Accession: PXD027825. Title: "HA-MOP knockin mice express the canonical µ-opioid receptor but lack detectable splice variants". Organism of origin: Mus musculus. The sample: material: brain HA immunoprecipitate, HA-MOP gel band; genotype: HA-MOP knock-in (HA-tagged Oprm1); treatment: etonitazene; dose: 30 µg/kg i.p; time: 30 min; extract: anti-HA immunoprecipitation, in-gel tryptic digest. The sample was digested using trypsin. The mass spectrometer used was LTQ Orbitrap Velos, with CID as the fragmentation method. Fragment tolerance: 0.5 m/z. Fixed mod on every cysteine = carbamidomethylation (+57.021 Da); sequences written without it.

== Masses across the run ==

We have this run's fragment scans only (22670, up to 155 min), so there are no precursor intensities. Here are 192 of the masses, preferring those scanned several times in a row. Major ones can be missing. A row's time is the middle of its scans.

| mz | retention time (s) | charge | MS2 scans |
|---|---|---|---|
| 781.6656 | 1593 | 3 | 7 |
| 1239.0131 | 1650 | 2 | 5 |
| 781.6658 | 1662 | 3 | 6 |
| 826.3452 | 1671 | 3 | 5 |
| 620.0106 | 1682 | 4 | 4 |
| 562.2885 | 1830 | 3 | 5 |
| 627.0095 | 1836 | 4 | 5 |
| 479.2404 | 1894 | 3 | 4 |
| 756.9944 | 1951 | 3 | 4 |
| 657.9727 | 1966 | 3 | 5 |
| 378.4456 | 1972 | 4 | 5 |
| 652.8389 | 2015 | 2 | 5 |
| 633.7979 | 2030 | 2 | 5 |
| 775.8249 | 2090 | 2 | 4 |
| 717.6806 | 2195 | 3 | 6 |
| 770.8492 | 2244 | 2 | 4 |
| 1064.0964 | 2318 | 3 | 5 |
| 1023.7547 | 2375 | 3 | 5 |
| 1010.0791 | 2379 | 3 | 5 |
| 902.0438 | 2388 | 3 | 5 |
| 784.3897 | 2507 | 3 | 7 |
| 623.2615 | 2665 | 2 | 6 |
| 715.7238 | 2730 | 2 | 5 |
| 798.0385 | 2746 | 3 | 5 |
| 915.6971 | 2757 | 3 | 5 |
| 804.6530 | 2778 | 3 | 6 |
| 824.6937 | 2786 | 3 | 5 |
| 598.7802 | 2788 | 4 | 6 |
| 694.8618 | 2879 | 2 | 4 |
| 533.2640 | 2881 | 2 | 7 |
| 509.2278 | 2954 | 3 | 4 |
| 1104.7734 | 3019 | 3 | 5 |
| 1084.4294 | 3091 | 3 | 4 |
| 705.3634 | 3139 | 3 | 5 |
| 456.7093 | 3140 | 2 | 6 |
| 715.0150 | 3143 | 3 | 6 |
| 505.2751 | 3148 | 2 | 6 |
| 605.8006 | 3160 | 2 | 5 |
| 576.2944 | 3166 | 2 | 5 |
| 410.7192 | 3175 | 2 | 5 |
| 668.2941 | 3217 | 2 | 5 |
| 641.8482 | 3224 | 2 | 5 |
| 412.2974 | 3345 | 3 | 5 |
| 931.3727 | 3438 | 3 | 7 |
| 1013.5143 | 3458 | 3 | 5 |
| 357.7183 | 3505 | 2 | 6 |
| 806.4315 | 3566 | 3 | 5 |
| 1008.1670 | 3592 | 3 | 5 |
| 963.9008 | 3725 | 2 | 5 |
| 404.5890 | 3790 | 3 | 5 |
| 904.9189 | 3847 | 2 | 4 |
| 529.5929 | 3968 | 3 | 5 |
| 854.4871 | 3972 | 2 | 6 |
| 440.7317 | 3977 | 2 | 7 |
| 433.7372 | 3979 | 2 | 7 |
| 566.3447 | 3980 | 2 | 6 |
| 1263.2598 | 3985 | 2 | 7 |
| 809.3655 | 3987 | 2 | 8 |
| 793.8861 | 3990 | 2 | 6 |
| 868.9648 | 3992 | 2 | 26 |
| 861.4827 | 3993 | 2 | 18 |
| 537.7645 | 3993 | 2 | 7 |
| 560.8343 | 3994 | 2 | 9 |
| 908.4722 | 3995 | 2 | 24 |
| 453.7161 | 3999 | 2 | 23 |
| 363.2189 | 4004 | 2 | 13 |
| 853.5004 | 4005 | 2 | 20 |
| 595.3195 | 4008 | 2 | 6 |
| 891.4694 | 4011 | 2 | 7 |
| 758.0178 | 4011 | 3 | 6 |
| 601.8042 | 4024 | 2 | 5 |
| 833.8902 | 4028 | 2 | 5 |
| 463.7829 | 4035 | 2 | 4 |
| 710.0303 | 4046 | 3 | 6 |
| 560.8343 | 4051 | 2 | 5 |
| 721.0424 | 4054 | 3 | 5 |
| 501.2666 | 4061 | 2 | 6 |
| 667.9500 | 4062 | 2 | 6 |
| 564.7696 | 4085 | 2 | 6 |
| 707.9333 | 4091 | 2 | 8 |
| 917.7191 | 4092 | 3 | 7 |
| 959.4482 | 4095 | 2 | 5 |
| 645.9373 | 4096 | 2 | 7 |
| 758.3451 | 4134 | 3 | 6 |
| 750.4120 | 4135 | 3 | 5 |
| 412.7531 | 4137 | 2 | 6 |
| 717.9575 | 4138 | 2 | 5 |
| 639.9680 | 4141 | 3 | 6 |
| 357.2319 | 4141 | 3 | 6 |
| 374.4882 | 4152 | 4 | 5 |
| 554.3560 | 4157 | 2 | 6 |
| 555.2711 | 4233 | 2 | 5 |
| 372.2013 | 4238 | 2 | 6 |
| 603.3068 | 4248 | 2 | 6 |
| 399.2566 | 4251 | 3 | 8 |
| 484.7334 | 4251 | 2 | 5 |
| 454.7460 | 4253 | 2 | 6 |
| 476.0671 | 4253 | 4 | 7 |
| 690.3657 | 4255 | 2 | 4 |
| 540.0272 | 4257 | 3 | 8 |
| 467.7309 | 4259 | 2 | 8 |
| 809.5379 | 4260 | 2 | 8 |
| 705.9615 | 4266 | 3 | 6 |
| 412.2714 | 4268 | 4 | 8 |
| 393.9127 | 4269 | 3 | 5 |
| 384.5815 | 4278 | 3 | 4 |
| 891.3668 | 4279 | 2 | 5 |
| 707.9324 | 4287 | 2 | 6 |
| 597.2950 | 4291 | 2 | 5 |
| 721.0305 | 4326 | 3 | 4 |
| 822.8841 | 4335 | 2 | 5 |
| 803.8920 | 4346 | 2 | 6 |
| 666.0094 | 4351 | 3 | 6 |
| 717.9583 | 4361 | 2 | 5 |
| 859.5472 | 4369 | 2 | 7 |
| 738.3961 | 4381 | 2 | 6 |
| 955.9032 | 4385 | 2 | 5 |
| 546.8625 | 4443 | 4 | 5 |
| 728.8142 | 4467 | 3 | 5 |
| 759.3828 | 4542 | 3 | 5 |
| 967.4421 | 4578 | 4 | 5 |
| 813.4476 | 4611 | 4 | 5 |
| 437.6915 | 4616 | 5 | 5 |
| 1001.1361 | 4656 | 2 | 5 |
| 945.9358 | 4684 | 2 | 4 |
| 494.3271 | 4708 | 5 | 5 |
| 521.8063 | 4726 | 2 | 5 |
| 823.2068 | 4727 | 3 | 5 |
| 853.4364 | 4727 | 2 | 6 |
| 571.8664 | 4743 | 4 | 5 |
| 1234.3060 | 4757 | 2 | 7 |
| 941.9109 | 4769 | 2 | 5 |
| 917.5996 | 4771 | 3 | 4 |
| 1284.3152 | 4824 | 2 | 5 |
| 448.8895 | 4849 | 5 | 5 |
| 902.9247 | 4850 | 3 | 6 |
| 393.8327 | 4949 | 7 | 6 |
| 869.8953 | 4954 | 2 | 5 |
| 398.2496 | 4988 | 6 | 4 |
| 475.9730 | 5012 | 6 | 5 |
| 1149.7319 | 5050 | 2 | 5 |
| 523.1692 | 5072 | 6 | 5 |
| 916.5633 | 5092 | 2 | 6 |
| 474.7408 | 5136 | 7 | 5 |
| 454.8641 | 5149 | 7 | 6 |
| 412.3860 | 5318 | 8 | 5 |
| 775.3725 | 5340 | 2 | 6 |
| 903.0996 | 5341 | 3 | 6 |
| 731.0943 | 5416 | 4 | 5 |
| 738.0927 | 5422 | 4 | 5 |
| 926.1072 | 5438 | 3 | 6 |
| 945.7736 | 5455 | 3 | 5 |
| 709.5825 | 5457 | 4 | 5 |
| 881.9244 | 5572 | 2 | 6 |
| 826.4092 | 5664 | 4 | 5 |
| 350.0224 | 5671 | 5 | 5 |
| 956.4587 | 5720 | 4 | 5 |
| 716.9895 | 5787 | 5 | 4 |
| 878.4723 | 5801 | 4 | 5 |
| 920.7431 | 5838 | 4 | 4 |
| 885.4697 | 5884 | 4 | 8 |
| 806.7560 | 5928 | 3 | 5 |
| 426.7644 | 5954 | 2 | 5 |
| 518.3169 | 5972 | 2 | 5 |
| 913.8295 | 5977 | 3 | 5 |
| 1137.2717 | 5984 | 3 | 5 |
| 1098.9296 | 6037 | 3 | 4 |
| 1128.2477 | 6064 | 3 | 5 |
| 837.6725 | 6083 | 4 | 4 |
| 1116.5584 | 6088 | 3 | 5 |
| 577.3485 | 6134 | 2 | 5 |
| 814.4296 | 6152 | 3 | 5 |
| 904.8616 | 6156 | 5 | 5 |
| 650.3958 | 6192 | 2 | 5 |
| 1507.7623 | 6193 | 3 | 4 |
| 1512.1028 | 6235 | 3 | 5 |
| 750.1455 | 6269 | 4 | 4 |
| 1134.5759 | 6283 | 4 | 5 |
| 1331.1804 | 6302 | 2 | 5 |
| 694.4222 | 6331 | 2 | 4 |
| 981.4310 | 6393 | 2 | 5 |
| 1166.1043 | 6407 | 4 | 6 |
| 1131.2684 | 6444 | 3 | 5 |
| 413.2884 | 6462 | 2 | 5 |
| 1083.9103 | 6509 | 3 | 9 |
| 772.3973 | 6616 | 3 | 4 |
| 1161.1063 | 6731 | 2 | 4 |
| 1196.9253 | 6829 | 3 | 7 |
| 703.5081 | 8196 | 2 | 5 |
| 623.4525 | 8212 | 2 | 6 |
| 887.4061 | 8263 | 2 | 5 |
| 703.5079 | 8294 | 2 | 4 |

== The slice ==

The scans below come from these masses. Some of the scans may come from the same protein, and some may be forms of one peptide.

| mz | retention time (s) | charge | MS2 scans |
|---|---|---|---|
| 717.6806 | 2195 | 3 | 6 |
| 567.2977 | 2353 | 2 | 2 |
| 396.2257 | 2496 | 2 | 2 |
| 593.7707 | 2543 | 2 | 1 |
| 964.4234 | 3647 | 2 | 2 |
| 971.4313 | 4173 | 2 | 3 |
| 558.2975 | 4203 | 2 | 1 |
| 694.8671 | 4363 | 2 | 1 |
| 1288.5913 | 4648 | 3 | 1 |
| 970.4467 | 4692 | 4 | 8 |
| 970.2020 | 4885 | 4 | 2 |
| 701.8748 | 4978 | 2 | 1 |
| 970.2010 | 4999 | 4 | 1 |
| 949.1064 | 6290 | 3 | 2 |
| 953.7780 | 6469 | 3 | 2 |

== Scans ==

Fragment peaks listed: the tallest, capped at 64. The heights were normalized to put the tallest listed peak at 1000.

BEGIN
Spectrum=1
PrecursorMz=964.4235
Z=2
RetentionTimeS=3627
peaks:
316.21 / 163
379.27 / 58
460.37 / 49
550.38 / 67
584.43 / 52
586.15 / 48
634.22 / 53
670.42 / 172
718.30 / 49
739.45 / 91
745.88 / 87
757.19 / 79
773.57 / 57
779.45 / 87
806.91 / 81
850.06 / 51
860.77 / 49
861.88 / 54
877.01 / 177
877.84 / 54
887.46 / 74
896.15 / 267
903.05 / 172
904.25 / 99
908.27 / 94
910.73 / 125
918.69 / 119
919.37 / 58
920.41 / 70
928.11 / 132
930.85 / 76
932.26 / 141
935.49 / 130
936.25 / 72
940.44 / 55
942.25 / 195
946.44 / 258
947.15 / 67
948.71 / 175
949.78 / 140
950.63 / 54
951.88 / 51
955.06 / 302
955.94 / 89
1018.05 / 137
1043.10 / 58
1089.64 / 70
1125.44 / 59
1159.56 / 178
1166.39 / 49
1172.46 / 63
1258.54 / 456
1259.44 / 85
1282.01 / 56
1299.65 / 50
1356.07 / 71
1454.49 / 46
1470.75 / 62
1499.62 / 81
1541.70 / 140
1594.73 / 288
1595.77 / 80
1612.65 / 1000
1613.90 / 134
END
Candidate: EAGSEPVPEQESTEAAPAE
Confidence in the match: strong
Source protein: Pre-mRNA 3'-end-processing factor FIP1 (Fip1l1, Q9D824)
Peak annotations:
- y3, 316.21
- b7, 670.42
- a8, 739.45
- y8-H2O, 757.19
- b9, 896.15
- precursor-H2O 2+, 955.06
- a11, 1125.44
- y12, 1258.54
- y12 iso1, 1259.44
- y14, 1454.49
- b14, 1470.75
- b15, 1541.70
- b16-H2O, 1594.73
- b16, 1612.65

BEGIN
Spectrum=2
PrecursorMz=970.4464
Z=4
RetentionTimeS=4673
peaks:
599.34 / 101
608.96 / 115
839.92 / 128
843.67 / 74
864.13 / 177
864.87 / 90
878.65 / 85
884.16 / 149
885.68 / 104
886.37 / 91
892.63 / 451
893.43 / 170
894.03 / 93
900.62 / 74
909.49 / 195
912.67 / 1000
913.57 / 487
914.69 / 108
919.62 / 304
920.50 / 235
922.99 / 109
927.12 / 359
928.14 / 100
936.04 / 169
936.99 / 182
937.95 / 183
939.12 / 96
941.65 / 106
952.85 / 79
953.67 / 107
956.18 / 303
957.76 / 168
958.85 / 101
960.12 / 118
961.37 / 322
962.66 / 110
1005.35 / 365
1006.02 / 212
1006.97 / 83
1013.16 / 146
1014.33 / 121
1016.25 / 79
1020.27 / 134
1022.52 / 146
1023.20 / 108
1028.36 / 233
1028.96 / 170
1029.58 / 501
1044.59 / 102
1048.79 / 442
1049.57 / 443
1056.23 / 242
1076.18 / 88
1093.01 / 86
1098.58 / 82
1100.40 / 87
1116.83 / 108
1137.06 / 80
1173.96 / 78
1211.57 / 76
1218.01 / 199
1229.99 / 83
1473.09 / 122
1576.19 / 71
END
Candidate: not identified

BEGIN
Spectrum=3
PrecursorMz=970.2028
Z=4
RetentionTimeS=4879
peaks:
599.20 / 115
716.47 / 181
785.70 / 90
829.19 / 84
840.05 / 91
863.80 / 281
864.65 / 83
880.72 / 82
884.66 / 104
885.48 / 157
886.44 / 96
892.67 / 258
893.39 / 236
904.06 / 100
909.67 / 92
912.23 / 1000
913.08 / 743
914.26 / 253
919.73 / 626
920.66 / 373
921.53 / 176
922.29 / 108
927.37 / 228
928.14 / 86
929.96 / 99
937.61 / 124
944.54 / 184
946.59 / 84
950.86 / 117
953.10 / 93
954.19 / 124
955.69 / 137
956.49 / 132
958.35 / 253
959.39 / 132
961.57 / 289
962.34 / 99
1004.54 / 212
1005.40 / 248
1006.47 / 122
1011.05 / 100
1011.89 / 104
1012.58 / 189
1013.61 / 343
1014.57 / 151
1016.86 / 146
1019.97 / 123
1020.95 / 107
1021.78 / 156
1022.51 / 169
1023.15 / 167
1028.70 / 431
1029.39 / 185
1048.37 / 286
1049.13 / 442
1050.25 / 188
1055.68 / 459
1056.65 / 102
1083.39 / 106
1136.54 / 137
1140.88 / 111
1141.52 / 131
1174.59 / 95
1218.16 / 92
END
Candidate: unidentified

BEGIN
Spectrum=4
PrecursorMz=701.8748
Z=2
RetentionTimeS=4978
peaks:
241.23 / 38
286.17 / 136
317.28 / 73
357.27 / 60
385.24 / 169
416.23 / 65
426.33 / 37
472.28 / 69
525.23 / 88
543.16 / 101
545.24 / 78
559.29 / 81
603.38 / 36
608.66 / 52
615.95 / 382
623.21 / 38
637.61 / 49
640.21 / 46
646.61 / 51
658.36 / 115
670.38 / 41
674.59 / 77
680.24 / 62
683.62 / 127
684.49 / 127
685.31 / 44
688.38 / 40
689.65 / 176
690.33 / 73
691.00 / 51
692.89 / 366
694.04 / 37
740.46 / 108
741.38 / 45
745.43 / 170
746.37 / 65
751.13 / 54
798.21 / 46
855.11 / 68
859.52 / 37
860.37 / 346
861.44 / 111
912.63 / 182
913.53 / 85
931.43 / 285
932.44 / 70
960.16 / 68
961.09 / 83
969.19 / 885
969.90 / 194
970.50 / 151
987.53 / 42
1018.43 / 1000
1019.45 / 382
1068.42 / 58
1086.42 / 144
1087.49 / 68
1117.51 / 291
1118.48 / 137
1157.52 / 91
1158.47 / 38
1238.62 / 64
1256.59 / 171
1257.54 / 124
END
Candidate: TALVSADGE[Methyl]EVAVK
Confidence in the match: moderate
Other contenders: TALVSADGEE[Methyl]VAVK (very weak)
These differ only in where the modification sits.
Source protein: Lamin-B2 (Lmnb2, P21619)
Peak annotations for the leading candidate:
- b3, 286.17
- y3, 317.28
- a4, 357.27
- b4, 385.24
- y4, 416.23
- b5, 472.28
- b6-H2O, 525.23
- b6, 543.16
- y5, 545.24
- y11 2+, 559.29
- y12 2+, 615.95
- b7-H2O, 640.21
- b7, 658.36
- y6-H2O, 670.38
- y6, 688.38
- precursor-H2O 2+, 692.89
- y7, 745.43
- y7 iso1, 746.37
- y8, 860.37
- y8 iso1, 861.44
- y9, 931.43
- y9 iso1, 932.44
- b10, 987.53
- y10, 1018.43
- y10 iso1, 1019.45
- b11-H2O, 1068.42
- b11, 1086.42
- b11 iso1, 1087.49
- y11, 1117.51
- y11 iso1, 1118.48
- b12, 1157.52
- b12 iso1, 1158.47
- b13-H2O, 1238.62
- b13, 1256.59
- b13 iso1, 1257.54

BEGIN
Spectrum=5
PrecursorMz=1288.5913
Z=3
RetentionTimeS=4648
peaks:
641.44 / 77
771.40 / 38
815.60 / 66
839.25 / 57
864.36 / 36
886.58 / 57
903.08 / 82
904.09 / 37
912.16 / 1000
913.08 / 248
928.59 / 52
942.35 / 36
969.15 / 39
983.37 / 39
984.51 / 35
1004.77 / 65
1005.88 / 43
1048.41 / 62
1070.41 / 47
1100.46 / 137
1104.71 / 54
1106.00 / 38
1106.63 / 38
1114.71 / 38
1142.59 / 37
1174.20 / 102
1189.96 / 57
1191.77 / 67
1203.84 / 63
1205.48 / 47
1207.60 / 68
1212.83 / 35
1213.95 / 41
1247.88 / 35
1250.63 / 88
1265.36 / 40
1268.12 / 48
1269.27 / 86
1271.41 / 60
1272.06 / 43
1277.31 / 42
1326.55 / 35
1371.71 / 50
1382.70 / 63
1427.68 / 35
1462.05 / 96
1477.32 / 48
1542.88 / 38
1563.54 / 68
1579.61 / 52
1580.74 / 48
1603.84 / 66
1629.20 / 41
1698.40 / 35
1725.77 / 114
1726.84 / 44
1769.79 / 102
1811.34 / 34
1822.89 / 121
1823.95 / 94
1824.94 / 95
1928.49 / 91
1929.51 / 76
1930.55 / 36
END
Candidate: DLDENEVERPEEENASANPPSGIEEEAAENGVAKPK
Confidence in the match: strong
Source protein: Pre-mRNA 3'-end-processing factor FIP1 (Fip1l1, Q9D824)
Peak annotations:
- y15 2+, 771.40
- y18-H2O 2+, 903.08
- y18 2+, 912.16
- y19 2+, 969.15
- y20 2+, 1004.77
- b9, 1100.46
- y33 3+, 1174.20
- y35 3+, 1250.63
- y25 2+, 1269.27
- b11, 1326.55
- y13, 1371.71
- y27 2+, 1382.70
- y17, 1725.77
- y17 iso1, 1726.84
- b15, 1769.79
- y18, 1822.89
- y18 iso1, 1823.95

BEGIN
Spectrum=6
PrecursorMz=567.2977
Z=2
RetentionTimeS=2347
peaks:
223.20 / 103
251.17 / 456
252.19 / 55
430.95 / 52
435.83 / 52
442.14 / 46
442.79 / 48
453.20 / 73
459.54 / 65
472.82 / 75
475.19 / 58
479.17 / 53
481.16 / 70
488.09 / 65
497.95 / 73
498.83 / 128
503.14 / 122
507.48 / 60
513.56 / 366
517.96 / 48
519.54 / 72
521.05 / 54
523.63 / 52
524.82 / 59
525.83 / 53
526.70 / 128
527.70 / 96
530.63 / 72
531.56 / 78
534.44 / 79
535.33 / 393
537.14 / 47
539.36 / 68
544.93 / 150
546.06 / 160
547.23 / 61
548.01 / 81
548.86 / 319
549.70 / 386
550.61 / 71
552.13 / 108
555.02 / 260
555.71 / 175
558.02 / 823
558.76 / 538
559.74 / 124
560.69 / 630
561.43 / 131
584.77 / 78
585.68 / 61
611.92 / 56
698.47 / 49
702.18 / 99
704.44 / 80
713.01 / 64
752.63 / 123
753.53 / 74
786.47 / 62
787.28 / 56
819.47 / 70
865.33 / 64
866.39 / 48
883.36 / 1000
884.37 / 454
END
Candidate: HLPNLQM[Oxidation]HK
Confidence in the match: strong
Source protein: TP53-binding protein 1 (Tp53bp1, P70399)
Peak annotations:
- a2, 223.20
- b2, 251.17
- y8 2+, 498.83
- precursor-H2O 2+, 558.02
- y6, 786.47
- y7, 883.36
- y7 iso1, 884.37

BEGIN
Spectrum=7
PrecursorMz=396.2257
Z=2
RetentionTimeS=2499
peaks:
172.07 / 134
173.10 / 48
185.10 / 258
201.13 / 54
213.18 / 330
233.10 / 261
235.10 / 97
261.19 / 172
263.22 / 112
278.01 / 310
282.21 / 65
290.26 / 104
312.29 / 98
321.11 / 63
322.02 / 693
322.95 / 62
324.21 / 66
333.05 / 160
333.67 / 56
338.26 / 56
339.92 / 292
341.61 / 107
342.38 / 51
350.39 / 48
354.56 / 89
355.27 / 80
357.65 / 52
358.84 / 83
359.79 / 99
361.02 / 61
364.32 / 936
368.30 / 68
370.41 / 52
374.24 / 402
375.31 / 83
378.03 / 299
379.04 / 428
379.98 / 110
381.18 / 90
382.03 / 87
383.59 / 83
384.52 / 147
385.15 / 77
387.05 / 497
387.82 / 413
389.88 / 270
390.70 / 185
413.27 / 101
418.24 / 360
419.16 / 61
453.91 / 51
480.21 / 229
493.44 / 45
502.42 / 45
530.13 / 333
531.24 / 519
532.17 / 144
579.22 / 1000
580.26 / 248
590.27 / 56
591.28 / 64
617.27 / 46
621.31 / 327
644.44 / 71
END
Candidate: LVVTGM[Oxidation]R
Confidence in the match: very strong
Source protein: Protein zyg-11 homolog B (Zyg11b, Q3UFS0)
Peak annotations:
- a2, 185.10
- b2, 213.18
- y5 2+, 290.26
- b3, 312.29
- y2, 322.02
- y3, 379.04
- y3 iso1, 379.98
- precursor-H2O 2+, 387.05
- b4, 413.27
- y4, 480.21
- y5, 579.22
- y5 iso1, 580.26
- b6, 617.27

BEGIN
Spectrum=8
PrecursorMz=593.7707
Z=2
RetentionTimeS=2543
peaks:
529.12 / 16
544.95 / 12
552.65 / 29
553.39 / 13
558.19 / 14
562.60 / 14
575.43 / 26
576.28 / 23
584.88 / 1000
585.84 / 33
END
Candidate: EPECIHVM[Oxidation]R
Confidence in the match: strong
Source protein: Heat shock 70 kDa protein 12A (Hspa12a, Q8K0U4)
Peak annotations:
- precursor-H2O 2+, 584.88

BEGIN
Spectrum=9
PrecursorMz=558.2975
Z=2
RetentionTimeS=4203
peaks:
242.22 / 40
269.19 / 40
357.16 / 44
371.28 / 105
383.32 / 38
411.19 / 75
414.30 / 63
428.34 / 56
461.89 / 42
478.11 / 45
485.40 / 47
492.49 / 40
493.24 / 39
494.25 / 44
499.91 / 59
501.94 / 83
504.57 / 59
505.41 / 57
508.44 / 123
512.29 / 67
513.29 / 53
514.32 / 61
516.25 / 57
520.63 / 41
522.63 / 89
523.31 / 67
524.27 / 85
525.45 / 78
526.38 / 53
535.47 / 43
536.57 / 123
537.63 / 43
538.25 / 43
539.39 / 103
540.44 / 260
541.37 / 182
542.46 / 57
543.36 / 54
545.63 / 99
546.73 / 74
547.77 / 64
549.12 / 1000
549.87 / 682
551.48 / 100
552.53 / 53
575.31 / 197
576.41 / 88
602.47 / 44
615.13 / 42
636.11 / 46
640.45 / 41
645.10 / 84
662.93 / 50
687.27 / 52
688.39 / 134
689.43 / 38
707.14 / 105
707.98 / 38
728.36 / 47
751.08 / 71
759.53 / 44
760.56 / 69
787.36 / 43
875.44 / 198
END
Candidate: QDLALGM[Oxidation]PVR
Confidence in the match: very strong
Source protein: Protein zyg-11 homolog B (Zyg11b, Q3UFS0)
Peak annotations:
- b3, 357.16
- y3, 371.28
- b4-NH3, 411.19
- b4, 428.34
- b5-H2O, 523.31
- b5-NH3, 524.27
- precursor-H2O 2+, 549.12
- y5, 575.31
- y5 iso1, 576.41
- y6, 688.39
- y6 iso1, 689.43
- b7-NH3, 728.36
- y7, 759.53

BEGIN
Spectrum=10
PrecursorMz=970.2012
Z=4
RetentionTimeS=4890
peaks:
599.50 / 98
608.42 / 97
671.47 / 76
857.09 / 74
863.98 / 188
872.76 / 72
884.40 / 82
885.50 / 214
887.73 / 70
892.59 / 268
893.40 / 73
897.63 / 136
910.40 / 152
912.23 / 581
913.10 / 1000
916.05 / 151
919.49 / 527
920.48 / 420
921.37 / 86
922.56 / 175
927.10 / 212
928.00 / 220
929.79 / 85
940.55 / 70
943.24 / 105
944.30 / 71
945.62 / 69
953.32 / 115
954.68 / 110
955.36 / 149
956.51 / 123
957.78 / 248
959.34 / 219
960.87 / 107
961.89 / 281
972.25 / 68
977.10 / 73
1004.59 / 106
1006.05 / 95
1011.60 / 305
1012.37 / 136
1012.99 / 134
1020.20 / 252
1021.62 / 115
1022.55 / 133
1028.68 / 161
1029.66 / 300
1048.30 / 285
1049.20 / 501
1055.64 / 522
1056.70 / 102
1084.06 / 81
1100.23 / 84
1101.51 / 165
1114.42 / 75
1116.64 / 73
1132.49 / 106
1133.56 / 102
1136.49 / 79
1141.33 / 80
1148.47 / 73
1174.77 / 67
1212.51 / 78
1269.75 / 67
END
Candidate: unknown

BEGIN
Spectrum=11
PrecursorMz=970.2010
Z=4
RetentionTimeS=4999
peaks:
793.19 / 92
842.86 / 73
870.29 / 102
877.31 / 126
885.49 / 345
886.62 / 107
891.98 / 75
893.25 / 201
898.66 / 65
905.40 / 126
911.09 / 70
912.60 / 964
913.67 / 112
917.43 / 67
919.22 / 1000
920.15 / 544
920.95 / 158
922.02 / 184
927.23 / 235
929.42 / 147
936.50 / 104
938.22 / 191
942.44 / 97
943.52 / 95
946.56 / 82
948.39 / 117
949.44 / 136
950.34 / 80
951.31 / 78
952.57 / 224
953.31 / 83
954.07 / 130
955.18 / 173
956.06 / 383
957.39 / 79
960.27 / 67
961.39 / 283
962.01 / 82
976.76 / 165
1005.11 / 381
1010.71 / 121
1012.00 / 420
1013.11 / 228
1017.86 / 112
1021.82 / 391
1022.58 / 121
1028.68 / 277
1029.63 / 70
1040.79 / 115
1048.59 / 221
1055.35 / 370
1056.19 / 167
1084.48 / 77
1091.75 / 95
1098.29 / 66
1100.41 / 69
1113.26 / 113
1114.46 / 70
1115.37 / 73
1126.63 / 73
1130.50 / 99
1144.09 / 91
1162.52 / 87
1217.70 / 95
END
Candidate: DLDENEVERPEEENASANPPSGIE[Methyl]EEAAENGVAKPK
Confidence in the match: very weak
Other contenders: DLDENEVERPEEENASANPPSGIEE[Methyl]EAAENGVAKPK (very weak); DLDENEVERPEEENASANPPSGIEEE[Methyl]AAENGVAKPK (very weak); DLDENEVERPEEENASANPPSGIEEEAAE[Methyl]NGVAKPK (very weak)
These differ only in where the modification sits.
Source protein: Pre-mRNA 3'-end-processing factor FIP1 (Fip1l1, Q9D824), if the peptide is right
Peak annotations for the leading candidate:
- b15 2+, 885.49
- y18 2+, 919.22
- y20 2+, 1012.00
- b18 2+ or y29 3+, 1021.82
- y21 2+, 1055.35
- b9, 1100.41

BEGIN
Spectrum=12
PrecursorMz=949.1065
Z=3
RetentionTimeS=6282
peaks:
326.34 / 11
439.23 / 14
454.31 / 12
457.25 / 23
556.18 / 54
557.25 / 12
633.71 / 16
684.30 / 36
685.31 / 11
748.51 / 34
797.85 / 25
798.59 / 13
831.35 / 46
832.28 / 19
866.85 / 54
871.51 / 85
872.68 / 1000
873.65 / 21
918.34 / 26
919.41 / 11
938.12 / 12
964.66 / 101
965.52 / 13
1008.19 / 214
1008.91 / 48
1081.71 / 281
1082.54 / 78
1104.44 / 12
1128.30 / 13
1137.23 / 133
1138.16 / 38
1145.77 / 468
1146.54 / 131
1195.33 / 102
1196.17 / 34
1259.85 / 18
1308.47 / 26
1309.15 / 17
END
Candidate: DDPEVQFSWFVDDVEVHTAQTQPR
Confidence in the match: very strong
Source protein: Ig gamma-1 chain C region, membrane-bound form (Ighg1, P01869)
Peak annotations:
- b4, 457.25
- b5, 556.18
- b5 iso1, 557.25
- b6, 684.30
- b6 iso1, 685.31
- y13 2+, 748.51
- y14 2+, 797.85
- b7, 831.35
- b7 iso1, 832.28
- y15 2+, 871.51
- y22 3+, 872.68
- b8, 918.34
- b8 iso1, 919.41
- y16 2+, 964.66
- y17 2+, 1008.19
- y18 2+, 1081.71
- b9, 1104.44
- y19-NH3 2+, 1137.23
- y19 2+, 1145.77
- y20 2+, 1195.33
- y22 2+, 1308.47

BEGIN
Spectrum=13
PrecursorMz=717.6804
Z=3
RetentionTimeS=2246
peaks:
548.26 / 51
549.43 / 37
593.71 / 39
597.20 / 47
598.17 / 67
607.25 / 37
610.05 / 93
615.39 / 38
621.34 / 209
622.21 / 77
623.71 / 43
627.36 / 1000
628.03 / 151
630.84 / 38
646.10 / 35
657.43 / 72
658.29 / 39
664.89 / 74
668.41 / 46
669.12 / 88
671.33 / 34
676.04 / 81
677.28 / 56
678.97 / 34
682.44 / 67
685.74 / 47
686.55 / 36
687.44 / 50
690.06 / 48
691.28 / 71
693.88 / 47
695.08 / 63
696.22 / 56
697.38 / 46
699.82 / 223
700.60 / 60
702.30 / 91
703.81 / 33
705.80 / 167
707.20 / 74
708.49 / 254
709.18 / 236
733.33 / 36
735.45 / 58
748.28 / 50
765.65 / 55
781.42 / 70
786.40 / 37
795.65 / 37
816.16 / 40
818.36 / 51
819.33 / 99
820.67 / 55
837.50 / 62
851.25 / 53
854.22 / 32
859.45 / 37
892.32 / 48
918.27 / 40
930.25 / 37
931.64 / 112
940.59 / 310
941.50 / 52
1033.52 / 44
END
Candidate: TGLPPSRN[Deamidated]STSSQSQTSTASR
Confidence in the match: weak
Other contenders: TGLPPSRNSTSSQ[Deamidated]SQTSTASR (very weak); TGLPPSRNSTSSQSQ[Deamidated]TSTASR (very weak)
These differ only in where the modification sits.
Source protein: Pre-mRNA 3'-end-processing factor FIP1 (Fip1l1, Q9D824)
Peak annotations for the leading candidate:
- y18 3+, 627.36
- b7, 709.18
- y8-H2O, 819.33
- y18 2+, 940.59

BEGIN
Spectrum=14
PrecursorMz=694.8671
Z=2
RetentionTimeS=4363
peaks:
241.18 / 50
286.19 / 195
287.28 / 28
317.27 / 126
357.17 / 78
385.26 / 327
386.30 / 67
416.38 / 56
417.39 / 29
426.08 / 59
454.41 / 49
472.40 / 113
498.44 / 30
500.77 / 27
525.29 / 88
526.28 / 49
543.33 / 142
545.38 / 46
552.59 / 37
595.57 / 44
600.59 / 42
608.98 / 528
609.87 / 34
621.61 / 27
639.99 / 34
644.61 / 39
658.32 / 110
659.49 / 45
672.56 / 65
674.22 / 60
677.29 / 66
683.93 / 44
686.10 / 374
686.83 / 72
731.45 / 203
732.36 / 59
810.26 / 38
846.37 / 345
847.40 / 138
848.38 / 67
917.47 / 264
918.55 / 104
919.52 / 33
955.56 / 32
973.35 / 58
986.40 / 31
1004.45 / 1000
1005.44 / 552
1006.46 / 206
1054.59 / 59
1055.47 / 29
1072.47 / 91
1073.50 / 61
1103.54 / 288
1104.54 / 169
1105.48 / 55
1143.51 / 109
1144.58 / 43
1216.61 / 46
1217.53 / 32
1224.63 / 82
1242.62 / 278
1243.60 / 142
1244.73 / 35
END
Candidate: TALVSADGEEVAVK
Confidence in the match: very strong
Source protein: Lamin-B2 (Lmnb2, P21619)
Peak annotations:
- b3, 286.19
- y3, 317.27
- b4, 385.26
- b4 iso1, 386.30
- y4, 416.38
- b5-H2O, 454.41
- b5, 472.40
- b6-H2O, 525.29
- b6, 543.33
- y5, 545.38
- y12 2+, 608.98
- b7, 658.32
- b7 iso1, 659.49
- precursor-H2O 2+, 686.10
- y7, 731.45
- y7 iso1, 732.36
- y8, 846.37
- y8 iso1, 847.40
- y9, 917.47
- y9 iso1, 918.55
- b10-H2O, 955.56
- b10, 973.35
- y10-H2O, 986.40
- y10, 1004.45
- y10 iso1, 1005.44
- b11-H2O, 1054.59
- b11-H2O iso1, 1055.47
- b11, 1072.47
- b11 iso1, 1073.50
- y11, 1103.54
- y11 iso1, 1104.54
- b12, 1143.51
- b12 iso1, 1144.58
- y12, 1216.61
- y12 iso1, 1217.53
- b13-H2O, 1224.63
- b13, 1242.62
- b13 iso1, 1243.60

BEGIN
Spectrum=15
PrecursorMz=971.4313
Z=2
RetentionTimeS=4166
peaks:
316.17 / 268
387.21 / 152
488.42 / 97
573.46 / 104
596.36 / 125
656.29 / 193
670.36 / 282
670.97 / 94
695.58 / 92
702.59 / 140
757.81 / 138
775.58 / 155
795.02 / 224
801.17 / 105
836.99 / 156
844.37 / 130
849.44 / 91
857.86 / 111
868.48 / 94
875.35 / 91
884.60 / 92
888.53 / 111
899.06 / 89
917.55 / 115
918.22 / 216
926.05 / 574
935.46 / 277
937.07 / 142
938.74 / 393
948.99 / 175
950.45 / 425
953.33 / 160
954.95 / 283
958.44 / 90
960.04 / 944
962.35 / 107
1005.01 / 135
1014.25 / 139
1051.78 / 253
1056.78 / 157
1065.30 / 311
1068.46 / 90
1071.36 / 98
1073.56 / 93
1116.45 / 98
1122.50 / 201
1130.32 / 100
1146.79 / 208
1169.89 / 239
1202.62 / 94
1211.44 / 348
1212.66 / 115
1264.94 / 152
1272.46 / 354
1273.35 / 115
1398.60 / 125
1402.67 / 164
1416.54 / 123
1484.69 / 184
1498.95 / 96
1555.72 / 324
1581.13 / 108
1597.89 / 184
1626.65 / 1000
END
Candidate: EAGSEPVPEQE[Methyl]STEAAPAE
Confidence in the match: very weak
Other contenders: EAGSEPVPEQESTE[Methyl]AAPAE (very weak)
These differ only in where the modification sits.
Source protein: Pre-mRNA 3'-end-processing factor FIP1 (Fip1l1, Q9D824), if the peptide is right
Peak annotations for the leading candidate:
- y3, 316.17
- y4, 387.21
- b7, 670.36
- y8, 775.58
- y9, 918.22
- precursor-H2O 2+, 962.35
- y12, 1272.46
- y12 iso1, 1273.35
- b14, 1484.69
- b15, 1555.72
- y15, 1597.89
- b16, 1626.65

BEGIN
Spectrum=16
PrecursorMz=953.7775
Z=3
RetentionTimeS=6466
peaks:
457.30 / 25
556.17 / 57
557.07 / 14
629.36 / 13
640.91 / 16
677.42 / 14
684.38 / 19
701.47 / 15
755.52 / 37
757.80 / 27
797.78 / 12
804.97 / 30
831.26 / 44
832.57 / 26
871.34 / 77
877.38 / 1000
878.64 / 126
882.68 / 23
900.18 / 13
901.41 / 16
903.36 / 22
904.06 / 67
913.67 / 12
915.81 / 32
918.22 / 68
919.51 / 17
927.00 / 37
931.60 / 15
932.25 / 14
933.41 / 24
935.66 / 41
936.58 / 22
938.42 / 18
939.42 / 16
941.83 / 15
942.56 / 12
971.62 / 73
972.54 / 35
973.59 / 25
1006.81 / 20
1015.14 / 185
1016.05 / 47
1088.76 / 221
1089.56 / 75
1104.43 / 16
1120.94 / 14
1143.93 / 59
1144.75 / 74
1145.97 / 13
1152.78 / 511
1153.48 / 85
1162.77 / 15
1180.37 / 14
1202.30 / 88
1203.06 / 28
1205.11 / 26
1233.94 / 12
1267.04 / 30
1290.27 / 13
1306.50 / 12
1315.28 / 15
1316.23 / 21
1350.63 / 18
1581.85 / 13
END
Against scan 12, the neutral mass is about 14.01 Da heavier. Shared peaks include that scan's b4, b5, b7 and b8. Moved by the same mass, divided by the ion's charge: that scan's y13 2+ to 755.52, y14 2+ to 804.97, y15 2+ to 878.64, y16 2+ to 971.62, y17 2+ to 1015.14.
Candidate: DDPEVQFSWFVDDVE[Methyl]VHTAQTQPR
Confidence in the match: weak
Other contenders: DDPEVQFSWFVD[Methyl]DVEVHTAQTQPR (very weak); DDPEVQFSWFVDD[Methyl]VEVHTAQTQPR (very weak)
These differ only in where the modification sits.
Source protein: Ig gamma-1 chain C region, membrane-bound form (Ighg1, P01869)
Peak annotations for the leading candidate:
- b4, 457.30
- b5, 556.17
- b5 iso1, 557.07
- y13 2+, 755.52
- y14 2+, 804.97
- b7, 831.26
- y22 3+, 877.38
- y15 2+, 878.64
- b8, 918.22
- y16 2+, 971.62
- y17 2+, 1015.14
- y18 2+, 1088.76
- y19 2+, 1152.78
- y20 2+, 1202.30

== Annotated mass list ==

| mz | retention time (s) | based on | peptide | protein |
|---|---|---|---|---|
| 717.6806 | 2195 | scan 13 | TGLPPSRN[Deamidated]STSSQSQTSTASR (site uncertain) | Fip1l1 |
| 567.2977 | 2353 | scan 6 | HLPNLQM[Oxidation]HK | Tp53bp1 |
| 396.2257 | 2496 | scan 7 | LVVTGM[Oxidation]R | Zyg11b |
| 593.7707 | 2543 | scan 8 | EPECIHVM[Oxidation]R | Hspa12a |
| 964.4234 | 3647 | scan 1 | EAGSEPVPEQESTEAAPAE | Fip1l1 |
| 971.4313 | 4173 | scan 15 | EAGSEPVPEQE[Methyl]STEAAPAE (only a guess) | Fip1l1, if the peptide is right |
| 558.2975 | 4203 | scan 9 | QDLALGM[Oxidation]PVR | Zyg11b |
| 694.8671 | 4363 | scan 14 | TALVSADGEEVAVK | Lmnb2 |
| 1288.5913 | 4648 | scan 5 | DLDENEVERPEEENASANPPSGIEEEAAENGVAKPK | Fip1l1 |
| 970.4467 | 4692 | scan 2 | no label | - |
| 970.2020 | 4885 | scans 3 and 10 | no label | - |
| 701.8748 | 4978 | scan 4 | TALVSADGE[Methyl]EVAVK (site uncertain) | Lmnb2 |
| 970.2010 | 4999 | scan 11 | DLDENEVERPEEENASANPPSGIE[Methyl]EEAAENGVAKPK (only a guess) | Fip1l1, if the peptide is right |
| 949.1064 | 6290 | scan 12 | DDPEVQFSWFVDDVEVHTAQTQPR | Ighg1 |
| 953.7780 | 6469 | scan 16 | DDPEVQFSWFVDDVE[Methyl]VHTAQTQPR (site uncertain) | Ighg1 |

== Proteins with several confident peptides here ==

- Scans 1, 5 and 13: 3 peptides of Pre-mRNA 3'-end-processing factor FIP1 (Fip1l1, Q9D824). These scans cover residues 41-76, 242-262 and 563-581 of its 581 residues. Scans 11 and 15 may belong here too.
- Scans 7 and 9: 2 peptides of Protein zyg-11 homolog B (Zyg11b, Q3UFS0). These scans cover residues 365-371 and 393-402 of its 744 residues.